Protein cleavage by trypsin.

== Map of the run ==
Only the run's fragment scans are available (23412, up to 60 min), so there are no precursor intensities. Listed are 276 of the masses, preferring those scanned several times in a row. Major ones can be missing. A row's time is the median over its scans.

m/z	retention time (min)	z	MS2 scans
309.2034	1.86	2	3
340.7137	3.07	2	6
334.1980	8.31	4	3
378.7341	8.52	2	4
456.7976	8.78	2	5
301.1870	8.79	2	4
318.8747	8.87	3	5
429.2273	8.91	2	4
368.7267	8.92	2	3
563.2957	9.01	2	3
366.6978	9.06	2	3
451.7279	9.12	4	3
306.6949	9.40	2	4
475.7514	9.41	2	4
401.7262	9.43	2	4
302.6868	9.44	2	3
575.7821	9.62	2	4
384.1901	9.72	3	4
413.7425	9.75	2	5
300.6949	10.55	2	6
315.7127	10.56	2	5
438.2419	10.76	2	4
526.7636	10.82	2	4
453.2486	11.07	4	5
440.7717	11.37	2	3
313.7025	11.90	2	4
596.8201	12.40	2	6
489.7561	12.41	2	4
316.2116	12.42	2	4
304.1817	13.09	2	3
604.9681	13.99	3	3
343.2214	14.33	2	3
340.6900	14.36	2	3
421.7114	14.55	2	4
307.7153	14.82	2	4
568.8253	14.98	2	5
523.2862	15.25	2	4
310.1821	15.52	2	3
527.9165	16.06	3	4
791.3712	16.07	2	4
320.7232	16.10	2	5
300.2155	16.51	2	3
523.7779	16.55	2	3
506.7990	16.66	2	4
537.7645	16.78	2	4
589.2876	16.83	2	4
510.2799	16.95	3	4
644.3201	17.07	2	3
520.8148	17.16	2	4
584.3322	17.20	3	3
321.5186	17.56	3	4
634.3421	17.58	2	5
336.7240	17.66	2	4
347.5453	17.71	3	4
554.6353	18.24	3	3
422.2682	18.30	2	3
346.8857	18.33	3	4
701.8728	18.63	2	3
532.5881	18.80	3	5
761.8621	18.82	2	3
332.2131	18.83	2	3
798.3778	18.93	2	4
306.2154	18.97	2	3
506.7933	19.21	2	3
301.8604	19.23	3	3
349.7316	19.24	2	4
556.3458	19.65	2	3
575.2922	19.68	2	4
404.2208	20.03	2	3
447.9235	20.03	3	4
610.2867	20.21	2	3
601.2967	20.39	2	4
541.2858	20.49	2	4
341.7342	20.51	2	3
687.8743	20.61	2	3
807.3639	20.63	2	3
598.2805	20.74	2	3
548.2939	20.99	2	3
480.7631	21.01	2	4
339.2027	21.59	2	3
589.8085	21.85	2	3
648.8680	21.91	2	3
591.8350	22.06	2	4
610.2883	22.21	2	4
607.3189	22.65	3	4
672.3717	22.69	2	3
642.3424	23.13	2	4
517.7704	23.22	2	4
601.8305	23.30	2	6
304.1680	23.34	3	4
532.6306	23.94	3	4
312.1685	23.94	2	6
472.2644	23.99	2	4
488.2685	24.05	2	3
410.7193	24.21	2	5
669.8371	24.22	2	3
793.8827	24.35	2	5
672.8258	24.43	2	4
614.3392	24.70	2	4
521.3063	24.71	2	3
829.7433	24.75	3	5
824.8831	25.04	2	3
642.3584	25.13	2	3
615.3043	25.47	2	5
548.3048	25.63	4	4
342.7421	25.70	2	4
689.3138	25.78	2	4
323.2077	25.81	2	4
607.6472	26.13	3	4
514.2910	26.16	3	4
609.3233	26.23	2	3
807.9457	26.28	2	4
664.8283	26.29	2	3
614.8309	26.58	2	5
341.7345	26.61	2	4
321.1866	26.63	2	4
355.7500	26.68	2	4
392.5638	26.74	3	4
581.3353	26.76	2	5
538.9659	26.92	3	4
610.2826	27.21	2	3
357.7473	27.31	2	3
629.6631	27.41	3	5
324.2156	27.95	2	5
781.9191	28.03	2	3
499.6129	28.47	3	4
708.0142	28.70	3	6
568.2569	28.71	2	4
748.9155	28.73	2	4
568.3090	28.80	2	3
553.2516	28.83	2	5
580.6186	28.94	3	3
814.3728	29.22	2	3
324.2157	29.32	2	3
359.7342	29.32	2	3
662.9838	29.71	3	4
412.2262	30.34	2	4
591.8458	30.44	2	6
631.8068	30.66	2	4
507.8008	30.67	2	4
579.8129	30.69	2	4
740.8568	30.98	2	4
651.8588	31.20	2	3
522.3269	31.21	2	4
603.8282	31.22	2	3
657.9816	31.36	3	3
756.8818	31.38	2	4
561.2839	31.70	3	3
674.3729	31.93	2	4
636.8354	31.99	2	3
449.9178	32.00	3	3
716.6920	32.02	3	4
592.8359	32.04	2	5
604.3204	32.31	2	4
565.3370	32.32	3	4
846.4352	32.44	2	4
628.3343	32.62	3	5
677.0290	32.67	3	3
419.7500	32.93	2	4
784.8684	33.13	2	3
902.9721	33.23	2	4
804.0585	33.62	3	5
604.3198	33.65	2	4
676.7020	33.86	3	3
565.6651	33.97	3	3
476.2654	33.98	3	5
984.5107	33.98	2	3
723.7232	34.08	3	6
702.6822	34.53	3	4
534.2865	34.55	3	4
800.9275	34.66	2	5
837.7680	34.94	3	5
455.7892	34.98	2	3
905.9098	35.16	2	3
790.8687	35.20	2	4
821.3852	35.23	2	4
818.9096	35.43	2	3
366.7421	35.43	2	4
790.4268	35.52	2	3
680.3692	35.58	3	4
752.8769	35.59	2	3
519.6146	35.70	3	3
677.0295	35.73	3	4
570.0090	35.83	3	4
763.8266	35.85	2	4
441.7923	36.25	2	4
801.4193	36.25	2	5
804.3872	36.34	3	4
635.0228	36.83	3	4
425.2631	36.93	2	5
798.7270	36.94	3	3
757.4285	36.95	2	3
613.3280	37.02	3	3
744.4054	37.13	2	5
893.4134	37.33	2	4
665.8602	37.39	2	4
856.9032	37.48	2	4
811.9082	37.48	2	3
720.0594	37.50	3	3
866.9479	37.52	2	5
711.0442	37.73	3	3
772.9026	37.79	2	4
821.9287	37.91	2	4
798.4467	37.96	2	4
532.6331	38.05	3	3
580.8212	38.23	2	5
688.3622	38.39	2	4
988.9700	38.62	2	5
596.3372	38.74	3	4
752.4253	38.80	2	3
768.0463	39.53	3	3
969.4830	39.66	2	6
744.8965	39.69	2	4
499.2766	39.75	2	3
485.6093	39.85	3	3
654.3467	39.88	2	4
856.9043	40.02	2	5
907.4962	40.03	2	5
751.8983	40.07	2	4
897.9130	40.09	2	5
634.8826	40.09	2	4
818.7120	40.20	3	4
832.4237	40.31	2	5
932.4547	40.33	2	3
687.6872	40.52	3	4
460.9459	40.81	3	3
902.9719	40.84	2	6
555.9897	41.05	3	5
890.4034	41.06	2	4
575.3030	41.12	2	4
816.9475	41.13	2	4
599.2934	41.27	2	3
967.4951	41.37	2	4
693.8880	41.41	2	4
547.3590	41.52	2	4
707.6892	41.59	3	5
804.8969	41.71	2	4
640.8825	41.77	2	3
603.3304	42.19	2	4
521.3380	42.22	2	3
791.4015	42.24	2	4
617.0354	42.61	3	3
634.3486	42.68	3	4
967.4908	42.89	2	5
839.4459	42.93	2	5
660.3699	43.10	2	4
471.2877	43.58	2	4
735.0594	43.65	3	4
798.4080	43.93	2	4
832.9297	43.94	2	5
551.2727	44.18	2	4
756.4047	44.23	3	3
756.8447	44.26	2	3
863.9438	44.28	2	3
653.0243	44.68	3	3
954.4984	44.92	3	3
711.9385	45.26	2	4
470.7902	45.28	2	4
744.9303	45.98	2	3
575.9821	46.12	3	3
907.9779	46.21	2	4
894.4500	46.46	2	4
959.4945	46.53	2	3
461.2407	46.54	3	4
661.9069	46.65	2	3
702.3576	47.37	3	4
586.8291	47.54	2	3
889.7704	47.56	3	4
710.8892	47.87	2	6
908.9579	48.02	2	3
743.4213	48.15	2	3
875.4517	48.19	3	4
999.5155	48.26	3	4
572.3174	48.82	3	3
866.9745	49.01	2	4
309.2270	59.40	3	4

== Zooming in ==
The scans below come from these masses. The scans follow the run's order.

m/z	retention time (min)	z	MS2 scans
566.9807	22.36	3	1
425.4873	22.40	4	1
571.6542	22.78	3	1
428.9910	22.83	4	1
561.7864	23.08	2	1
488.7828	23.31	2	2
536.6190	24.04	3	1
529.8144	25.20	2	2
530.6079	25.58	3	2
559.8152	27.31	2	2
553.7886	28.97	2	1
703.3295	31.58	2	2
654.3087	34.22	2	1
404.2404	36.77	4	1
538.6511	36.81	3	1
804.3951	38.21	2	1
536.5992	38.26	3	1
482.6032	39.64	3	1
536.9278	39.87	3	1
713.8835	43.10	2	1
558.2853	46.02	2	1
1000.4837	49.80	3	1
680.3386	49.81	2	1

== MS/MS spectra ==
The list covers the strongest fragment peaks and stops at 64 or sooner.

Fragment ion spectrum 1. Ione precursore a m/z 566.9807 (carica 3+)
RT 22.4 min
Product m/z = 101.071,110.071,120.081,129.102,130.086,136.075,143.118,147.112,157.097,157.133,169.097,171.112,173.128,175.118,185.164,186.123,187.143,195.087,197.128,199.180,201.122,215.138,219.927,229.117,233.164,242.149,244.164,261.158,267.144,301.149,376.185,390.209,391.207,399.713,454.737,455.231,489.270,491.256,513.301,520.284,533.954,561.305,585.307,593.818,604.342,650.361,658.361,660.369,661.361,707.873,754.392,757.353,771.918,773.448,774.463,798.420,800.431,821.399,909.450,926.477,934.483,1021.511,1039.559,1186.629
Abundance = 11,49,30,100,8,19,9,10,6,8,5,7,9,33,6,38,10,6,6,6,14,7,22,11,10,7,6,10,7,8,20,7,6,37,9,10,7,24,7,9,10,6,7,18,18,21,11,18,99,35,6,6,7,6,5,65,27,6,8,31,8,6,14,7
Best candidate: VGKDLFIQHGLTTNR
Probability correct: 0.99
Peaks accounted for: y1 at 175.118 | y3 at 390.209 | y4 at 491.256 | y5 at 604.342 | y6 at 661.361 | y7 at 798.420 | y7 2+ at 399.713 | y8 at 926.477 | y9 at 1039.559 | y9 2+ at 520.284 | y10 at 1186.629 | y10 2+ at 593.818 | y11 2+ at 650.361 | y12 2+ at 707.873 | y13 2+ at 771.918 | y14 2+ at 800.431 | y14 3+ at 533.954 | b2 at 157.097 | b5 at 513.301 | b6 at 660.369 | b7 at 773.448 | y8-NH3 at 909.450 | y8-H2O 2+ at 454.737 | y8-NH3 2+ at 455.231 | y10-NH3 2+ at 585.307 | b14-NH3 2+ at 754.392 | a2 at 129.102 | p-NH3 3+ at 561.305 | internal GL-CO at 143.118 | internal GL at 171.112 | internal GK at 186.123 | internal LT-CO at 187.143 | internal HG at 195.087 | internal LT-H2O at 197.128 | internal DL-CO at 201.122 | internal LT at 215.138 | internal DL at 229.117 | internal LF-CO at 233.164 | internal IQ at 242.149 | internal LF at 261.158 | internal GKD at 301.149 | internal DLF at 376.185 | internal DLFI at 489.270 | imm. Q at 101.071 | imm. H at 110.071 | imm. F at 120.081

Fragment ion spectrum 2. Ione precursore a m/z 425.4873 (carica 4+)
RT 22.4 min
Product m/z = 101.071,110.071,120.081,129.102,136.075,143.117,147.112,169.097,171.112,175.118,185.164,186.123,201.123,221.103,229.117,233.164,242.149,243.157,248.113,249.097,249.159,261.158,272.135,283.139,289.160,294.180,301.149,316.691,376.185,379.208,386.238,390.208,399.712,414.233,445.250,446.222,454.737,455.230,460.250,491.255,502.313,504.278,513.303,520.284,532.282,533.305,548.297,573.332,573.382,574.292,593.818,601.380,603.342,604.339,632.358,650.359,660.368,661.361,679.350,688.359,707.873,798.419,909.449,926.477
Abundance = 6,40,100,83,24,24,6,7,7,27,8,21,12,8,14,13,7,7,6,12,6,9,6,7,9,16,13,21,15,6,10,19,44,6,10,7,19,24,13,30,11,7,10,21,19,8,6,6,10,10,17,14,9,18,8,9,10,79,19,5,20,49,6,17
The same neutral mass as scan 1, at another charge and at about the same time. Recurring here: that scan's y6, y7, y7 2+, y8, y9 2+, y10 2+, y11 2+ and y12 2+.
Best candidate: VGKDLFIQHGLTTNR
Probability correct: 0.99
Peaks accounted for: y1 at 175.118 | y2 at 289.160 | y3 at 390.208 | y4 at 491.255 | y5 at 604.339 | y6 at 661.361 | y7 at 798.419 | y7 2+ at 399.712 | y8 at 926.477 | y9 2+ at 520.284 | y10 2+ at 593.818 | y11 2+ at 650.359 | y12 2+ at 707.873 | b5 at 513.303 | b6 at 660.368 | b10 2+ at 548.297 | y2-NH3 at 272.135 | y8-NH3 at 909.449 | y8-H2O 2+ at 454.737 | y8-NH3 2+ at 455.230 | a2 at 129.102 | internal GL-CO at 143.117 | internal GL at 171.112 | internal GK at 186.123 | internal DL-CO at 201.123 | internal DL at 229.117 | internal LF-CO at 233.164 | internal IQ at 242.149 | internal LF at 261.158 | internal GKD at 301.149 | internal DLF at 376.185 | internal IQH at 379.208 | internal GKDL at 414.233 | internal KDLF at 504.278 | imm. Q at 101.071 | imm. H at 110.071 | imm. F at 120.081

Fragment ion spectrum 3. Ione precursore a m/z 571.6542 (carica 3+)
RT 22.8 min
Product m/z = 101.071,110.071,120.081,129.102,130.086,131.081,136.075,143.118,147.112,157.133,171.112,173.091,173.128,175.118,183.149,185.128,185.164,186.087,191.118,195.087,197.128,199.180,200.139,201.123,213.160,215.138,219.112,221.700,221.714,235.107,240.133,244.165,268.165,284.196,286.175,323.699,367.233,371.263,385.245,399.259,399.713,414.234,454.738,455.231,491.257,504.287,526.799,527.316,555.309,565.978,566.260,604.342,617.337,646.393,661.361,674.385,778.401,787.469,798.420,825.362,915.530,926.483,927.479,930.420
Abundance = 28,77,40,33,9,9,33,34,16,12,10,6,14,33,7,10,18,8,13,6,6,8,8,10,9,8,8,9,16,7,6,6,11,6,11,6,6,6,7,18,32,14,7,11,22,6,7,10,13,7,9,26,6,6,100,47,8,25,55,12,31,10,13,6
Relative to scan 1, the neutral mass is about 14.02 Da heavier. The peaks in common include that scan's y1, y4, y5, y6, y7, y7 2+ and y8. Moved by the same mass: scan 1's b5 to 527.316, b6 to 674.385, b7 to 787.469.
Best candidate: VGKD(+14.02)LFIQHGLTTNR
Probability correct: 0.55
Alternatives: VGK(+14.02)DLFIQHGLTTNR (0.25); another sequence or form (0.20)
Positional isomers that this scan does not fully resolve.
Fragments explained for the leading candidate: y1 at 175.118 | y4 at 491.257 | y5 at 604.342 | y6 at 661.361 | y7 at 798.420 | y7 2+ at 399.713 | y8 at 926.483 | b4 at 414.234 | b5 at 527.316 | b6 at 674.385 | b7 at 787.469 | b8 at 915.530 | b9 2+ at 526.799 | b10 2+ at 555.309 | y8-H2O 2+ at 454.738 | y8-NH3 2+ at 455.231 | b3-NH3 at 268.165 | a2 at 129.102 | a6 at 646.393 | p-NH3 3+ at 565.978 | internal GL-CO at 143.118 | internal GL at 171.112 | internal HG at 195.087 | internal LT-H2O at 197.128 | internal LT at 215.138 | imm. Q at 101.071 | imm. H at 110.071 | imm. F at 120.081

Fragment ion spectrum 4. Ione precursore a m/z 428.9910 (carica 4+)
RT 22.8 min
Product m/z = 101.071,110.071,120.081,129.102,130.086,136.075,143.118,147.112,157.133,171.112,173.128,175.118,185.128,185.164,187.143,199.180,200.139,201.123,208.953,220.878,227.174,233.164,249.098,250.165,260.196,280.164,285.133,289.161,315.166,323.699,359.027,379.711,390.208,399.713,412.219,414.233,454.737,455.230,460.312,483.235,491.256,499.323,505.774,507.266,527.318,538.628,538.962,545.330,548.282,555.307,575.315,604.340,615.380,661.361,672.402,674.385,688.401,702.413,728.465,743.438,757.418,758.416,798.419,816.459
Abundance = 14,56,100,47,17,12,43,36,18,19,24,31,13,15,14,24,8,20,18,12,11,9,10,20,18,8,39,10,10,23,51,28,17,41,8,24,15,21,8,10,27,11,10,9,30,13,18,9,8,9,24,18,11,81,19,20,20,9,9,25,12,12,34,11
Best candidate: VGK(+14.02)DLFIQHGLTTNR
Probability correct: 0.45
Alternatives: VGKD(+14.02)LFIQHGLTTNR (0.40); another sequence or form (0.15)
Positional isomers that this scan does not fully resolve.
Fragments explained for the leading candidate: y1 at 175.118 | y2 at 289.161 | y3 at 390.208 | y4 at 491.256 | y5 at 604.340 | y6 at 661.361 | y7 at 798.419 | y7 2+ at 399.713 | y14 3+ at 538.628 | b4 at 414.233 | b5 at 527.318 | b6 at 674.385 | b10 2+ at 555.307 | y8-H2O 2+ at 454.737 | y8-NH3 2+ at 455.230 | a2 at 129.102 | a5 at 499.323 | internal GL-CO at 143.118 | internal GL at 171.112 | internal GK(+14.02) at 200.139 | internal GK(+14.02)D at 315.166 | imm. Q at 101.071 | imm. H at 110.071 | imm. F at 120.081 | y14 3+ 13C at 538.962

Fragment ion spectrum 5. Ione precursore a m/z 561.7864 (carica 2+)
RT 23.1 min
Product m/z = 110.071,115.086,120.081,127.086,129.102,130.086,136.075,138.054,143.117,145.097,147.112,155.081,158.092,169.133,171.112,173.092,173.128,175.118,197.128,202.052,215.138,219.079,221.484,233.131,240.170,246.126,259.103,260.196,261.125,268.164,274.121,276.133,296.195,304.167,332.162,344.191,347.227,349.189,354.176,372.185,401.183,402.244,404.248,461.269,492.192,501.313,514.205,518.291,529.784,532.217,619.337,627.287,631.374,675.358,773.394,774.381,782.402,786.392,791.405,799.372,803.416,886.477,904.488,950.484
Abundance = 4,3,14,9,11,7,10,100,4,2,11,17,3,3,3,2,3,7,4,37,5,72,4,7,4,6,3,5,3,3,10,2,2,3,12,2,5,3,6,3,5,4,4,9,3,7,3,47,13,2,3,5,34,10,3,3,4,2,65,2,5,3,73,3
Best candidate: AM(+15.99)IC(+57.02)IGGGSIK
Probability correct: 0.99
Peaks accounted for: y1 at 147.112 | y2 at 260.196 | y3 at 347.227 | y4 at 404.248 | y5 at 461.269 | y6 at 518.291 | y7 at 631.374 | y8 at 791.405 | y9 at 904.488 | b2 at 219.079 | b3 at 332.162 | b4 at 492.192 | y1-H2O at 129.102 | y1-NH3 at 130.086 | y8-H2O at 773.394 | y8-NH3 at 774.381 | y9-H2O at 886.477 | b2-CH4SO at 155.081 | b3-CH4SO at 268.164 | b9-CH4SO at 799.372 | a3 at 304.167 | p-CH4SO 2+ at 529.784 | internal IG-CO at 143.117 | internal IG at 171.112 | internal M(+15.99)I-CO at 233.131 | internal IC(+57.02)-CO at 246.126 | internal GGGS at 259.103 | internal M(+15.99)I at 261.125 | internal IC(+57.02) at 274.121

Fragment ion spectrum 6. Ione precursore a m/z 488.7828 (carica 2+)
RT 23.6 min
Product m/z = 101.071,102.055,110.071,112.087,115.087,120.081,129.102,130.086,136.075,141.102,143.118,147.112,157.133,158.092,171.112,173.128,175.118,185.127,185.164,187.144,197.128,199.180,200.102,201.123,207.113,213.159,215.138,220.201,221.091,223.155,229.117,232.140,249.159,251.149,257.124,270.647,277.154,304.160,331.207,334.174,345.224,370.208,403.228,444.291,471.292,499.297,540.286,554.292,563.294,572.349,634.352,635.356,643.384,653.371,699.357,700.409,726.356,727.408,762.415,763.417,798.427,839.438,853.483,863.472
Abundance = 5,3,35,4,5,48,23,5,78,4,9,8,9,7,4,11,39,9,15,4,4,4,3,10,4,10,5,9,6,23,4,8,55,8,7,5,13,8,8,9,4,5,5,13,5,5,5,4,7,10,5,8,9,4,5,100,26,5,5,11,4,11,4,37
Best candidate: IYGAQIVGR
Probability correct: 0.99
Peaks accounted for: y1 at 175.118 | y2 at 232.140 | y3 at 331.207 | y4 at 444.291 | y5 at 572.349 | y6 at 643.384 | y7 at 700.409 | y8 at 863.472 | b2 at 277.154 | b3 at 334.174 | y1-NH3 at 158.092 | b7-H2O at 727.408 | a2 at 249.159 | internal IV-CO at 185.164 | internal AQ at 200.102 | internal IV at 213.159 | internal YG at 221.091 | internal GAQ at 257.124 | internal GAQI at 370.208 | imm. Q at 101.071 | imm. R-NH3 at 112.087 | imm. Y at 136.075

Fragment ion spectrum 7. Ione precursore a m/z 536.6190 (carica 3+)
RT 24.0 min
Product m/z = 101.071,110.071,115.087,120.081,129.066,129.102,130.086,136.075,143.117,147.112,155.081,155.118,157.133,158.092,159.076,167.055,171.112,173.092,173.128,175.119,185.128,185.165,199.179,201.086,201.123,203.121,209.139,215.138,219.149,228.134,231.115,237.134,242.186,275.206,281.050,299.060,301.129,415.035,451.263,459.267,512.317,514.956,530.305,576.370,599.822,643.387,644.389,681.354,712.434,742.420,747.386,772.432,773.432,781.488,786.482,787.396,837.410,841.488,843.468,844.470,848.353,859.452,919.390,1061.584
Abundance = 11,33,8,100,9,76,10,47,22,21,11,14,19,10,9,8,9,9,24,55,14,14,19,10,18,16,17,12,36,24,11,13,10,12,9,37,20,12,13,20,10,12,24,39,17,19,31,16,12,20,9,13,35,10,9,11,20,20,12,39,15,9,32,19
Best candidate: FVYHGEDALSTLKK
Probability correct: 0.98
Peaks accounted for: y1 at 147.112 | y2 at 275.206 | y5 at 576.370 | y10 at 1061.584 | y11 2+ at 599.822 | y12 2+ at 681.354 | b7 at 848.353 | b8 at 919.390 | y1-H2O at 129.102 | y1-NH3 at 130.086 | a2 at 219.149 | imm. H at 110.071 | imm. F at 120.081 | imm. Y at 136.075

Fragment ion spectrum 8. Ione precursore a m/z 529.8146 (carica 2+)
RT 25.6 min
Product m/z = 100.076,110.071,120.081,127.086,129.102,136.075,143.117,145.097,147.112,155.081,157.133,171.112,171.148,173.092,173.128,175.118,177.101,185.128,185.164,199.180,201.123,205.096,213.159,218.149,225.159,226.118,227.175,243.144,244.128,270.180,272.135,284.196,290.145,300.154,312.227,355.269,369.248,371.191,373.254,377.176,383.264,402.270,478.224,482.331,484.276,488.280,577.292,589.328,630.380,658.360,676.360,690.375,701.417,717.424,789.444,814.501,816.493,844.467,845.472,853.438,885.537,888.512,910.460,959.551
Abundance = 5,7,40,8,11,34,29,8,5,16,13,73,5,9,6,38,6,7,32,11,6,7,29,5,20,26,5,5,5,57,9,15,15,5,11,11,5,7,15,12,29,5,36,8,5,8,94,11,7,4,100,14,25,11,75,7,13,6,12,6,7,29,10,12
Best candidate: VAVLVVTSDR
Probability correct: 0.99
Peaks accounted for: y1 at 175.118 | y2 at 290.145 | y3 at 377.176 | y4 at 478.224 | y5 at 577.292 | y6 at 676.360 | y7 at 789.444 | y8 at 888.512 | y9 at 959.551 | b2 at 171.112 | b3 at 270.180 | b4 at 383.264 | b5 at 482.331 | y2-H2O at 272.135 | a2 at 143.117 | a4 at 355.269 | internal VT-CO at 173.128 | internal VL-CO at 185.164 | internal VT at 201.123 | internal VL at 213.159 | internal AVL at 284.196 | internal VLV at 312.227

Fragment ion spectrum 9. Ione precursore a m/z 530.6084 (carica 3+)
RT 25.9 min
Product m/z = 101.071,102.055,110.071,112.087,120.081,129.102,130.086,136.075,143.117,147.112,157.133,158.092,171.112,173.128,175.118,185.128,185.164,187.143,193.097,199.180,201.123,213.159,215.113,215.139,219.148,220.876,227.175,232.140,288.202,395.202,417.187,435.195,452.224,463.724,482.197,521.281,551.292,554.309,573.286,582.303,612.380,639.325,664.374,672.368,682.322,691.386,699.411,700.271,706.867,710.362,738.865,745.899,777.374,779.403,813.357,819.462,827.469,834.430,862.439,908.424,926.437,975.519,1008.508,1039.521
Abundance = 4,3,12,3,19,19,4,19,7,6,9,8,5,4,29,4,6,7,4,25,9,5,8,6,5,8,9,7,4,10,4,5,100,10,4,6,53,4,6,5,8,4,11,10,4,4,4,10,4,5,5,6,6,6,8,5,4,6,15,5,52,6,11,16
Best candidate: LLM(+15.99)AHGATDIVGYGR
Probability correct: 0.99
Peaks accounted for: y1 at 175.118 | y2 at 232.140 | y3 at 395.202 | y4 at 452.224 | y5 at 551.292 | y6 at 664.374 | y7 at 779.403 | y10 at 1008.508 | y11 2+ at 573.286 | y13 2+ at 682.322 | y14 2+ at 738.865 | b2 at 227.175 | b5 at 582.303 | b6 at 639.325 | b7 at 710.362 | b9 at 926.437 | b9 2+ at 463.724 | b10 at 1039.521 | y1-NH3 at 158.092 | y2-NH3 at 215.113 | y4-NH3 at 435.195 | y8-H2O at 862.439 | y14-CH4SO 2+ at 706.867 | b9-H2O at 908.424 | b10-CH4SO at 975.519 | a2 at 199.180 | a5 at 554.309 | internal IV-CO at 185.164 | internal IV at 213.159 | imm. H at 110.071 | imm. R-NH3 at 112.087 | imm. Y at 136.075

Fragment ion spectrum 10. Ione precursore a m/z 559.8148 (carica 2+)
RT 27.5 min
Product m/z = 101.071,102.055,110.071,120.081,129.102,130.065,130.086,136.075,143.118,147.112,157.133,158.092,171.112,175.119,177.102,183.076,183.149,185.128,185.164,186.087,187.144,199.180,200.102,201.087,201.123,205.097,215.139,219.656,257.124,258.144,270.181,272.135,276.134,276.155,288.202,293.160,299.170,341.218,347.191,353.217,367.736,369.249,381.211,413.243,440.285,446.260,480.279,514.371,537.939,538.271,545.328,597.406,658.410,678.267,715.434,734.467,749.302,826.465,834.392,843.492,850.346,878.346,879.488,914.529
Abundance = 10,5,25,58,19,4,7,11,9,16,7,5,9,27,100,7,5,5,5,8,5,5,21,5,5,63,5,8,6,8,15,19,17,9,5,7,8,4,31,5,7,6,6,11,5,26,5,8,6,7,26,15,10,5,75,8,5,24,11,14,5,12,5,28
Best candidate: GFAQGIVVAEK
Probability correct: 0.99
Peaks accounted for: y1 at 147.112 | y2 at 276.155 | y3 at 347.191 | y4 at 446.260 | y5 at 545.328 | y6 at 658.410 | y7 at 715.434 | y8 at 843.492 | y9 at 914.529 | b2 at 205.097 | b3 at 276.134 | y1-H2O at 129.102 | y1-NH3 at 130.086 | y2-H2O at 258.144 | y8-NH3 at 826.465 | y8-H2O 2+ at 413.243 | a2 at 177.102 | internal GI-CO at 143.118 | internal QG-CO at 158.092 | internal GI at 171.112 | internal AE-H2O at 183.076 | internal QG at 186.087 | internal AQ at 200.102 | internal AE at 201.087 | internal AQG at 257.124 | internal GIV at 270.181 | internal QGI at 299.170 | internal GIVV at 369.249 | imm. Q at 101.071 | imm. E at 102.055 | imm. F at 120.081

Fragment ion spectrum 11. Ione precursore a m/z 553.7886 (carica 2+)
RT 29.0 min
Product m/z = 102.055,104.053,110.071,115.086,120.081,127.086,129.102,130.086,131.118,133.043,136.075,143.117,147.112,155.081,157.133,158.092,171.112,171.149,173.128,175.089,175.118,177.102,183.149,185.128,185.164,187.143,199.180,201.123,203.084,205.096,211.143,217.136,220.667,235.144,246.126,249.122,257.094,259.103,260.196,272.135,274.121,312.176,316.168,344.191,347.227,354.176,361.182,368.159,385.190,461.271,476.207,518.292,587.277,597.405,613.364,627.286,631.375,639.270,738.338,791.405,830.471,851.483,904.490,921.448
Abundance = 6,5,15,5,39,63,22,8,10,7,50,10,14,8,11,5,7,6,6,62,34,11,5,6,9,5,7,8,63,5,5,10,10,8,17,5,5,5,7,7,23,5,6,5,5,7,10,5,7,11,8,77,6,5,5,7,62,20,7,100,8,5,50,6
Against scan 5, the neutral mass is about 16.00 Da lighter. The peaks in common include scan 5's y1, y2, y3, y5, y6, y7, y8 and y9. Moved by the same mass: scan 5's b2 to 203.084, b3 to 316.168.
Best candidate: AMIC(+57.02)IGGGSIK
Probability correct: 0.99
Peaks accounted for: y1 at 147.112 | y2 at 260.196 | y3 at 347.227 | y5 at 461.271 | y6 at 518.292 | y7 at 631.375 | y8 at 791.405 | y9 at 904.490 | b2 at 203.084 | b3 at 316.168 | y1-H2O at 129.102 | y1-NH3 at 130.086 | y7-H2O at 613.364 | a2 at 175.089 | internal IG-CO at 143.117 | internal IG at 171.112 | internal SI-CO at 173.128 | internal SI at 201.123 | internal IC(+57.02)-CO at 246.126 | internal GGGS at 259.103 | internal IC(+57.02) at 274.121 | imm. M at 104.053 | imm. C(cam) at 133.043

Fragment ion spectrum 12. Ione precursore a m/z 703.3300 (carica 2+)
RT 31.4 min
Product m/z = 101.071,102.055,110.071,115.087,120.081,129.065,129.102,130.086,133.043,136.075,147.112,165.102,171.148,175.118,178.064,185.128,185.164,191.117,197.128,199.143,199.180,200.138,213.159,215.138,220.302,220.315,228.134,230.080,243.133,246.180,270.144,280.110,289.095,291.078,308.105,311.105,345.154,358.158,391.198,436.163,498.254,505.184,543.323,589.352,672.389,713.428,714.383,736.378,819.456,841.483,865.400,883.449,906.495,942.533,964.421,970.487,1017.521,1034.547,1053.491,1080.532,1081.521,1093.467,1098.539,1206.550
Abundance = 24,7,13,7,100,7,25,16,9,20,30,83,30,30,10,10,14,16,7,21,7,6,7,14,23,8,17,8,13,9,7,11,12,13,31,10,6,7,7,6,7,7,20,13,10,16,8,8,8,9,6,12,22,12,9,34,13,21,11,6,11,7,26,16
Best candidate: FC(+57.02)QSFM(+15.99)TELVK
Probability correct: 0.99
Peaks accounted for: y1 at 147.112 | y2 at 246.180 | y5 at 589.352 | y7 at 883.449 | y8 at 970.487 | y9 at 1098.539 | b2 at 308.105 | b3 at 436.163 | y1-H2O at 129.102 | y1-NH3 at 130.086 | y6-CH4SO at 672.389 | y7-CH4SO at 819.456 | y9-CH4SO at 1034.547 | y9-H2O at 1080.532 | y9-NH3 at 1081.521 | b4-H2O at 505.184 | a2 at 280.110 | imm. Q at 101.071 | imm. E at 102.055 | imm. F at 120.081 | imm. C(cam) at 133.043

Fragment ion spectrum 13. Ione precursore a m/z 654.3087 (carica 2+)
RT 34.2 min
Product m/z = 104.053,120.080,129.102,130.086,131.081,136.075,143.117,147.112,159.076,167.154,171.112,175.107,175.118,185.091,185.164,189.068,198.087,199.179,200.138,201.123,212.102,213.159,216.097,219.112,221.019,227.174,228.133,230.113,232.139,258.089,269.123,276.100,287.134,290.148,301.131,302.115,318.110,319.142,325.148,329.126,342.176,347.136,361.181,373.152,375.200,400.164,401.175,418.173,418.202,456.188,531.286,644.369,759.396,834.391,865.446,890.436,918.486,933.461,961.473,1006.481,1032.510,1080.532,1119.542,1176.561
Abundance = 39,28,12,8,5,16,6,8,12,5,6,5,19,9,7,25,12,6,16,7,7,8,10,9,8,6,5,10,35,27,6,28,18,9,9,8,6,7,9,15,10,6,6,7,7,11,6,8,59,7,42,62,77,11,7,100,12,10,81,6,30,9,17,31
Best candidate: M(+15.99)GAAAMDLIGEGR
Probability correct: 0.99
Peaks accounted for: y1 at 175.118 | y2 at 232.139 | y3 at 361.181 | y4 at 418.202 | y5 at 531.286 | y6 at 644.369 | y7 at 759.396 | y8 at 890.436 | y9 at 961.473 | y10 at 1032.510 | b3 at 276.100 | b4 at 347.136 | b5 at 418.173 | y4-NH3 at 401.175 | b3-CH4SO at 212.102 | b3-H2O at 258.089 | b4-H2O at 329.126 | b5-H2O at 400.164 | a4 at 319.142 | internal IG-CO at 143.117 | internal IG at 171.112 | internal LI-CO at 199.179 | internal LI at 227.174 | internal AMD at 318.110 | imm. M at 104.053

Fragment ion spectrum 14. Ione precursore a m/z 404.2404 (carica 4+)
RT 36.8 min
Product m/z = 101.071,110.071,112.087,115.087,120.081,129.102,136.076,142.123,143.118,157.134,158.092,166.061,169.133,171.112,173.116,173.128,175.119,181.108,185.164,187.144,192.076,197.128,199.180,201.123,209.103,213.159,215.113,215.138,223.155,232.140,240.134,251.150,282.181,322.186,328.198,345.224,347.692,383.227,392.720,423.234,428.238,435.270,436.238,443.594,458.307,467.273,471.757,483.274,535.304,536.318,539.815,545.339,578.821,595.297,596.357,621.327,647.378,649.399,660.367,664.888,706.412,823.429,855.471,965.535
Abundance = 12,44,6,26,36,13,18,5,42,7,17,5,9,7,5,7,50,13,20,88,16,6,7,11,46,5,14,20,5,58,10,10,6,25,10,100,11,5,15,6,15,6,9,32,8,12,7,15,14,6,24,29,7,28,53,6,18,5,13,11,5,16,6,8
Best candidate: TLAHLLK(+14.02)YDSILGR
Probability correct: 0.90
Peaks accounted for: y1 at 175.119 | y2 at 232.140 | y3 at 345.224 | y3 2+ at 173.116 | y4 at 458.307 | y5 at 545.339 | y6 at 660.367 | y7 at 823.429 | y8 at 965.535 | y8 2+ at 483.274 | y9 2+ at 539.815 | y10 2+ at 596.357 | y11 2+ at 664.888 | y11 3+ at 443.594 | y12 3+ at 467.273 | b2 at 215.138 | b4 at 423.234 | b5 at 536.318 | b6 at 649.399 | b9 2+ at 535.304 | b10 2+ at 578.821 | y1-NH3 at 158.092 | y2-NH3 at 215.113 | y3-NH3 at 328.198 | b2-H2O at 197.128 | a2 at 187.144 | internal LG-CO at 143.118 | internal LG at 171.112 | internal SI-CO at 173.128 | internal AH-CO at 181.108 | internal SI at 201.123 | internal AH at 209.103 | internal HL-CO at 223.155 | internal HL at 251.150 | internal LAH at 322.186 | internal LAHL at 435.270 | imm. H at 110.071 | imm. R-NH3 at 112.087 | imm. Y at 136.076

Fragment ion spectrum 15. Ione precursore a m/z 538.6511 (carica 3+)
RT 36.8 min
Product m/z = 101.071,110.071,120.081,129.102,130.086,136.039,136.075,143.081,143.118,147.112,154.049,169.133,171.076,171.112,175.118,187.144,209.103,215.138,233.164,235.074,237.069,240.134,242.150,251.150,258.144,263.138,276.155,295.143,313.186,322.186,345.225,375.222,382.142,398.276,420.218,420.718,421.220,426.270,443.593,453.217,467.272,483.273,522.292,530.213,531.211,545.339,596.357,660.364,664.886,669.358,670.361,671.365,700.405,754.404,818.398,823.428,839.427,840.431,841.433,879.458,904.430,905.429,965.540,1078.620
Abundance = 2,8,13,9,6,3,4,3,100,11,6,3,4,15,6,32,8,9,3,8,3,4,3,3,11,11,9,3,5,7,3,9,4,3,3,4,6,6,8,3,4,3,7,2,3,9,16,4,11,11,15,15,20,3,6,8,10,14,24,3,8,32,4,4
Same neutral mass as scan 14, in a different charge state and at about the same time. The peaks in common include that scan's y6, y7, y8, y8 2+, y10 2+, y11 2+, y11 3+ and y12 3+.
Best candidate: TLAHLLK(+14.02)YDSILGR
Probability correct: 0.90
Peaks accounted for: y1 at 175.118 | y3 at 345.225 | y5 at 545.339 | y6 at 660.364 | y7 at 823.428 | y8 at 965.540 | y8 2+ at 483.273 | y9 at 1078.620 | y10 2+ at 596.357 | y11 2+ at 664.886 | y11 3+ at 443.593 | y12 2+ at 700.405 | y12 3+ at 467.272 | b2 at 215.138 | a2 at 187.144 | internal LAH at 322.186 | imm. H at 110.071 | imm. Y at 136.075

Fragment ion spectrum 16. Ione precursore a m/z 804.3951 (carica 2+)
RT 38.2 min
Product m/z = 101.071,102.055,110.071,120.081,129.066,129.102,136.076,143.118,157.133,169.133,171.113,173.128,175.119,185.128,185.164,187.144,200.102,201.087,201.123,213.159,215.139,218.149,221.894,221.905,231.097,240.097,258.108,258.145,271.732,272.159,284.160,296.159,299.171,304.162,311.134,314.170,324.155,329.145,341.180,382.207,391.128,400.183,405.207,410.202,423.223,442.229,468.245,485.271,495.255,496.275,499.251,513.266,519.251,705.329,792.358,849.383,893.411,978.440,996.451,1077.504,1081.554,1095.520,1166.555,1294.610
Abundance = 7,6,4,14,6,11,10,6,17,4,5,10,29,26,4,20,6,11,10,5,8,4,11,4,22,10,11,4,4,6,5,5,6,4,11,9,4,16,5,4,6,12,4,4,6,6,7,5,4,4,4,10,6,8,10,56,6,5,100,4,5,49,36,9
Best candidate: LAEQAVFGSWNTER
Probability correct: 0.99
Peaks accounted for: y1 at 175.119 | y2 at 304.162 | y3 at 405.207 | y4 at 519.251 | y5 at 705.329 | y6 at 792.358 | y7 at 849.383 | y8 at 996.451 | y9 at 1095.520 | y10 at 1166.555 | y11 at 1294.610 | b2 at 185.128 | b3 at 314.170 | b4 at 442.229 | b5 at 513.266 | y8-H2O at 978.440 | y9-H2O at 1077.504 | b3-H2O at 296.159 | b5-H2O at 495.255 | a2 at 157.133 | a5 at 485.271 | internal AV-CO at 143.118 | internal AV at 171.113 | internal QA at 200.102 | internal AE at 201.087 | internal TE at 231.097 | internal EQ-H2O at 240.097 | internal EQ at 258.108 | internal QAV at 299.171 | internal AEQ-H2O at 311.134 | internal AEQ at 329.145 | internal AEQA at 400.183 | imm. Q at 101.071 | imm. E at 102.055 | imm. F at 120.081

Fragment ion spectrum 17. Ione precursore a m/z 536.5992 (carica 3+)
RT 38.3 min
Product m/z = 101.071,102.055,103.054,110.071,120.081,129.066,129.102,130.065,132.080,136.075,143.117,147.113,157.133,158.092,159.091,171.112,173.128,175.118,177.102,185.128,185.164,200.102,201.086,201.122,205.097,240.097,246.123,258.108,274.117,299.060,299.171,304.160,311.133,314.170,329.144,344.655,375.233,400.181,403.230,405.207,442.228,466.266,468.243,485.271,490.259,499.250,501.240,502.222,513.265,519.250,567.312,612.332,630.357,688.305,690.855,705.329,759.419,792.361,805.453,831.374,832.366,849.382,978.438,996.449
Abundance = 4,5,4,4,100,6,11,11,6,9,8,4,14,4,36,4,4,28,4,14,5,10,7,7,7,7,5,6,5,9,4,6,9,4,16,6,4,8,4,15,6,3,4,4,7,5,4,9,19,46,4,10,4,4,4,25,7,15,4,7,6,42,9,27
Same neutral mass as scan 16, at another charge and at about the same time. The peaks in common include scan 16's y1, y2, y3, y4, y5, y6, y7 and y8.
Best candidate: LAEQAVFGSWNTER
Probability correct: 0.99
Peaks accounted for: y1 at 175.118 | y2 at 304.160 | y3 at 405.207 | y4 at 519.250 | y5 at 705.329 | y6 at 792.361 | y7 at 849.382 | y8 at 996.449 | b2 at 185.128 | b3 at 314.170 | b4 at 442.228 | b5 at 513.265 | b6 at 612.332 | y1-NH3 at 158.092 | y4-H2O at 501.240 | y4-NH3 at 502.222 | y5-NH3 at 688.305 | y5-NH3 2+ at 344.655 | y7-H2O at 831.374 | y8-H2O at 978.438 | a2 at 157.133 | a5 at 485.271 | internal AV-CO at 143.117 | internal AV at 171.112 | internal FG-CO at 177.102 | internal QA at 200.102 | internal AE at 201.086 | internal FG at 205.097 | internal EQ-H2O at 240.097 | internal SW-CO at 246.123 | internal EQ at 258.108 | internal SW at 274.117 | internal QAV at 299.171 | internal AEQ-H2O at 311.133 | internal AEQ at 329.144 | internal AEQA at 400.181 | imm. Q at 101.071 | imm. E at 102.055 | imm. F at 120.081 | imm. W at 159.091

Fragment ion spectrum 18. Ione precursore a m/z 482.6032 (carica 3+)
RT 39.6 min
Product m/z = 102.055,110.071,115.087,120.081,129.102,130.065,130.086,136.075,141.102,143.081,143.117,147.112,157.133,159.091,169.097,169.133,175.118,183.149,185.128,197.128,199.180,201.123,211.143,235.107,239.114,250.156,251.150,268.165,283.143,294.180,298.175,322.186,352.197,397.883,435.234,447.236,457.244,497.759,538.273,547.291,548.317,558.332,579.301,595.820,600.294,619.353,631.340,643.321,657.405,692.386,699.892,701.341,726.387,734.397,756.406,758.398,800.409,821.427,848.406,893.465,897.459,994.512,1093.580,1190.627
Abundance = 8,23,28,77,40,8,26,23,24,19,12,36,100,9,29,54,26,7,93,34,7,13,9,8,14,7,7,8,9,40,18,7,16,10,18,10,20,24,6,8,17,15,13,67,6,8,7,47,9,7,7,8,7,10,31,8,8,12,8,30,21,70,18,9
Best candidate: LAAPVTHIWYFK
Probability correct: 0.99
Peaks accounted for: y1 at 147.112 | y2 at 294.180 | y3 at 457.244 | y4 at 643.321 | y5 at 756.406 | y6 at 893.465 | y6 2+ at 447.236 | y7 at 994.512 | y7 2+ at 497.759 | y8 at 1093.580 | y8 2+ at 547.291 | y9 at 1190.627 | y9 2+ at 595.820 | y10 2+ at 631.340 | b2 at 185.128 | y1-H2O at 129.102 | y1-NH3 at 130.086 | a2 at 157.133 | internal AA-CO at 115.087 | internal AP-CO at 141.102 | internal AA at 143.081 | internal AP at 169.097 | internal PV-CO at 169.133 | internal PV at 197.128 | internal VT at 201.123 | internal TH at 239.114 | internal HI at 251.150 | internal APV at 268.165 | internal PVT at 298.175 | internal THI at 352.197 | internal PVTH at 435.234 | internal THIW at 538.273 | internal PVTHI at 548.317 | internal HIWY at 600.294 | internal PVTHIW at 734.397 | imm. H at 110.071 | imm. F at 120.081 | imm. Y at 136.075 | imm. W at 159.091

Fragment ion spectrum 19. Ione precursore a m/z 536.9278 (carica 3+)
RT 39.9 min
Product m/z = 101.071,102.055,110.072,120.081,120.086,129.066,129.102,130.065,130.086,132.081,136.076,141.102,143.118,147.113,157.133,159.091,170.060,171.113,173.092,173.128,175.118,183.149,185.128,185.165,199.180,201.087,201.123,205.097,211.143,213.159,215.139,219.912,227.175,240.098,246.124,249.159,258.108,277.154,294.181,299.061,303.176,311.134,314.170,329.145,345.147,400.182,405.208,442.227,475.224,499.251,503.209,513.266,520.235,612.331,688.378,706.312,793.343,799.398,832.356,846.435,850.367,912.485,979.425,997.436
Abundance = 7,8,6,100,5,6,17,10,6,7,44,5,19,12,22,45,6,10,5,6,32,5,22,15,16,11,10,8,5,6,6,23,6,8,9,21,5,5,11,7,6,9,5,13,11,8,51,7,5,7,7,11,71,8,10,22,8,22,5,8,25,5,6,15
Compared with scan 17, this peptide measures about 0.99 Da heavier. The peaks in common include scan 17's b2, b3, b4, b5, b6, y1 and y3. Moved by the same mass: that scan's y4 to 520.235, y5 to 706.312, y6 to 793.343, y7 to 850.367, y8 to 997.436.
Best candidate: LAEQAVFGSWN(+0.98)TER
Probability correct: 0.99
Peaks accounted for: y1 at 175.118 | y3 at 405.208 | y4 at 520.235 | y5 at 706.312 | y6 at 793.343 | y7 at 850.367 | y8 at 997.436 | b2 at 185.128 | b3 at 314.170 | b4 at 442.227 | b5 at 513.266 | b6 at 612.331 | y4-NH3 at 503.209 | y5-NH3 2+ at 345.147 | y7-H2O at 832.356 | y8-H2O at 979.425 | b8-NH3 at 799.398 | a2 at 157.133 | internal AV-CO at 143.118 | internal AV at 171.113 | internal AE-CO at 173.092 | internal AE at 201.087 | internal FG at 205.097 | internal EQ-H2O at 240.098 | internal EQ at 258.108 | internal AEQ-H2O at 311.134 | internal AEQ at 329.145 | internal AEQA at 400.182 | imm. Q at 101.071 | imm. E at 102.055 | imm. F at 120.081 | imm. W at 159.091

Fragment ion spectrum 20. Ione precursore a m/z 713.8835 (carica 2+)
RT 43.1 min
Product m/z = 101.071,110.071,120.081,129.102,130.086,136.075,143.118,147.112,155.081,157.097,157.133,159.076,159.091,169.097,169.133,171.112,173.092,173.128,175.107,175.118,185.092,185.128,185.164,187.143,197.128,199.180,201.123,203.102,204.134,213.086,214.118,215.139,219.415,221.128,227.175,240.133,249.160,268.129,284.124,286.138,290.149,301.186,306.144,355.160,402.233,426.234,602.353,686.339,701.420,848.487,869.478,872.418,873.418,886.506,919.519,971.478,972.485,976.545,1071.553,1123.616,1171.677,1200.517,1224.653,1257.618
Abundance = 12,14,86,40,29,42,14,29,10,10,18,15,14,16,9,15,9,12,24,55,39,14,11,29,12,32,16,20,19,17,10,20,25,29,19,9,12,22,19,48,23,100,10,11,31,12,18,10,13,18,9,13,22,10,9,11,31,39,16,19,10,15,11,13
Best candidate: TTTFGAFVSLTPGK
Probability correct: 0.99
Peaks accounted for: y1 at 147.112 | y2 at 204.134 | y3 at 301.186 | y4 at 402.233 | y6 at 602.353 | y7 at 701.420 | y8 at 848.487 | y9 at 919.519 | y10 at 976.545 | y11 at 1123.616 | y12 at 1224.653 | b2 at 203.102 | y1-H2O at 129.102 | y1-NH3 at 130.086 | b2-H2O at 185.092 | b3-H2O at 286.138 | a2 at 175.107 | internal PG at 155.081 | internal SL-CO at 173.128 | internal LT-CO at 187.143 | internal LT-H2O at 197.128 | internal SL at 201.123 | internal LT at 215.139 | internal TFG at 306.144 | imm. F at 120.081

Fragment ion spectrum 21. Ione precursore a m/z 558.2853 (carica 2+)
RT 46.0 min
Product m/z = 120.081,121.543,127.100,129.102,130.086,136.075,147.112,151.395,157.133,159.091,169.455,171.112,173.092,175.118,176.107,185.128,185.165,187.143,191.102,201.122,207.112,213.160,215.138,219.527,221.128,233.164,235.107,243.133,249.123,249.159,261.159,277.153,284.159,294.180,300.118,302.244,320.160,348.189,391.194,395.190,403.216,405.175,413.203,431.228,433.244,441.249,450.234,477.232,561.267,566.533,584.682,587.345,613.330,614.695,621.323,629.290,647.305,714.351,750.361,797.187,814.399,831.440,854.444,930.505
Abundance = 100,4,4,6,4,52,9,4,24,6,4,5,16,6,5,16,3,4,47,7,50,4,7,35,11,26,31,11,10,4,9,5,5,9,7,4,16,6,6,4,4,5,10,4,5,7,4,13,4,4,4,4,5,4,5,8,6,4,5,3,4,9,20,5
Best candidate: no reliable match

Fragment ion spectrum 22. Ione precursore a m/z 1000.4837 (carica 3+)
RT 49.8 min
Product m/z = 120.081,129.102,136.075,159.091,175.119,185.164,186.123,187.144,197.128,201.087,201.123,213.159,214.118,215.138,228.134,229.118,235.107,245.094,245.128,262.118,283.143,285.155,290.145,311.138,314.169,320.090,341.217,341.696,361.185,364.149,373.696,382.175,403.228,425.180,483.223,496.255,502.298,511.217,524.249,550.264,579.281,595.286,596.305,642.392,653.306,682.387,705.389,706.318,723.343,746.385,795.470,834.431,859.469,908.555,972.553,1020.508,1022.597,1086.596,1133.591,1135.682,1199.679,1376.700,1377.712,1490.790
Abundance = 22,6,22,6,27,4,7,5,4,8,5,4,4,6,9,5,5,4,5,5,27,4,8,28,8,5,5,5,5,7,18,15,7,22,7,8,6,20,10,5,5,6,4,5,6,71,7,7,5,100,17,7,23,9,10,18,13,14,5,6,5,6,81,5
Best candidate: YFNVAGAGWDDLGDM(+15.99)ATLNLIPM(+15.99)VLDR
Probability correct: 0.98
Peaks accounted for: y1 at 175.119 | y2 at 290.145 | y3 at 403.228 | y4 at 502.298 | y6 at 746.385 | y6 2+ at 373.696 | y7 at 859.469 | y8 at 972.553 | y9 at 1086.596 | y10 at 1199.679 | b2 at 311.138 | b3 at 425.180 | b4 at 524.249 | b5 at 595.286 | b7 at 723.343 | y6-CH4SO at 682.387 | y6-CH4SO 2+ at 341.696 | y7-CH4SO at 795.470 | y8-CH4SO at 908.555 | y9-CH4SO at 1022.597 | y10-CH4SO at 1135.682 | b7-NH3 at 706.318 | a2 at 283.143 | a4 at 496.255 | internal VL-CO at 185.164 | internal NV-CO at 186.123 | internal TL-CO at 187.144 | internal TL-H2O at 197.128 | internal DL-CO at 201.123 | internal VL at 213.159 | internal NV at 214.118 | internal TL at 215.138 | internal LN at 228.134 | internal DL at 229.118 | internal PM(+15.99) at 245.094 | internal FN at 262.118 | internal NVA at 285.155 | internal GDM(+15.99) at 320.090 | internal LNL at 341.217 | internal FNV at 361.185 | imm. F at 120.081 | imm. Y at 136.075 | imm. W at 159.091

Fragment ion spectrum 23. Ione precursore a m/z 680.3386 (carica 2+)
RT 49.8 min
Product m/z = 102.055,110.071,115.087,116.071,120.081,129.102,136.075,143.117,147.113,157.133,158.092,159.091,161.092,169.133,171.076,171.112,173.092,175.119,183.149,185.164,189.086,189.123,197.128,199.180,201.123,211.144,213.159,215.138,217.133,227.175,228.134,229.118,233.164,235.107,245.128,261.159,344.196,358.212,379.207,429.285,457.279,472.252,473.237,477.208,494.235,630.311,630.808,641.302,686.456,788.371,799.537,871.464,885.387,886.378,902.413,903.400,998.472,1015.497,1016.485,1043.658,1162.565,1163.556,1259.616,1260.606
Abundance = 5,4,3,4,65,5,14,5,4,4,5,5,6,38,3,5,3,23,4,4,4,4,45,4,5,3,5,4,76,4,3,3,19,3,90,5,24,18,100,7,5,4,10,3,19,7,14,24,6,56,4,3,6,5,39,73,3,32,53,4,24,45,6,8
Best candidate: VPFLN(+0.98)FFDGFR
Probability correct: 0.98
Peaks accounted for: y1 at 175.119 | y3 at 379.207 | y4 at 494.235 | y5 at 641.302 | y6 at 788.371 | y7 at 903.400 | y8 at 1016.485 | y9 at 1163.556 | y10 at 1260.606 | y10 2+ at 630.808 | b2 at 197.128 | b3 at 344.196 | b4 at 457.279 | y1-NH3 at 158.092 | y4-NH3 at 477.208 | y7-H2O at 885.387 | y7-NH3 at 886.378 | y8-H2O at 998.472 | a2 at 169.133 | a4 at 429.285 | internal LN(+0.98)-CO at 201.123 | internal PF-CO at 217.133 | internal LN(+0.98) at 229.118 | internal FL-CO at 233.164 | internal PF at 245.128 | internal FL at 261.159 | internal PFL at 358.212 | internal PFLN(+0.98) at 473.237 | imm. F at 120.081

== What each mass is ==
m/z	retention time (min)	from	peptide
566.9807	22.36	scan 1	VGKDLFIQHGLTTNR
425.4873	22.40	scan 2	VGKDLFIQHGLTTNR
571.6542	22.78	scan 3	VGKD(+14.02)LFIQHGLTTNR (site uncertain)
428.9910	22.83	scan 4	VGK(+14.02)DLFIQHGLTTNR (only a guess)
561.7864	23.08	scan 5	AM(+15.99)IC(+57.02)IGGGSIK
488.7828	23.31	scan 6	IYGAQIVGR
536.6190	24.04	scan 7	FVYHGEDALSTLKK
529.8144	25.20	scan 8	VAVLVVTSDR
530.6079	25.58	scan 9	LLM(+15.99)AHGATDIVGYGR
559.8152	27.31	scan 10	GFAQGIVVAEK
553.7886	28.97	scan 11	AMIC(+57.02)IGGGSIK
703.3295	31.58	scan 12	FC(+57.02)QSFM(+15.99)TELVK
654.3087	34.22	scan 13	M(+15.99)GAAAMDLIGEGR
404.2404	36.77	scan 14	TLAHLLK(+14.02)YDSILGR
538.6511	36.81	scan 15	TLAHLLK(+14.02)YDSILGR
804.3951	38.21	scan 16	LAEQAVFGSWNTER
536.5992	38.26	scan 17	LAEQAVFGSWNTER
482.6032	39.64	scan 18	LAAPVTHIWYFK
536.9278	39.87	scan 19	LAEQAVFGSWN(+0.98)TER
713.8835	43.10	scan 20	TTTFGAFVSLTPGK
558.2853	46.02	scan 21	unknown
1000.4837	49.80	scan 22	YFNVAGAGWDDLGDM(+15.99)ATLNLIPM(+15.99)VLDR
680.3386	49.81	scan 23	VPFLN(+0.98)FFDGFR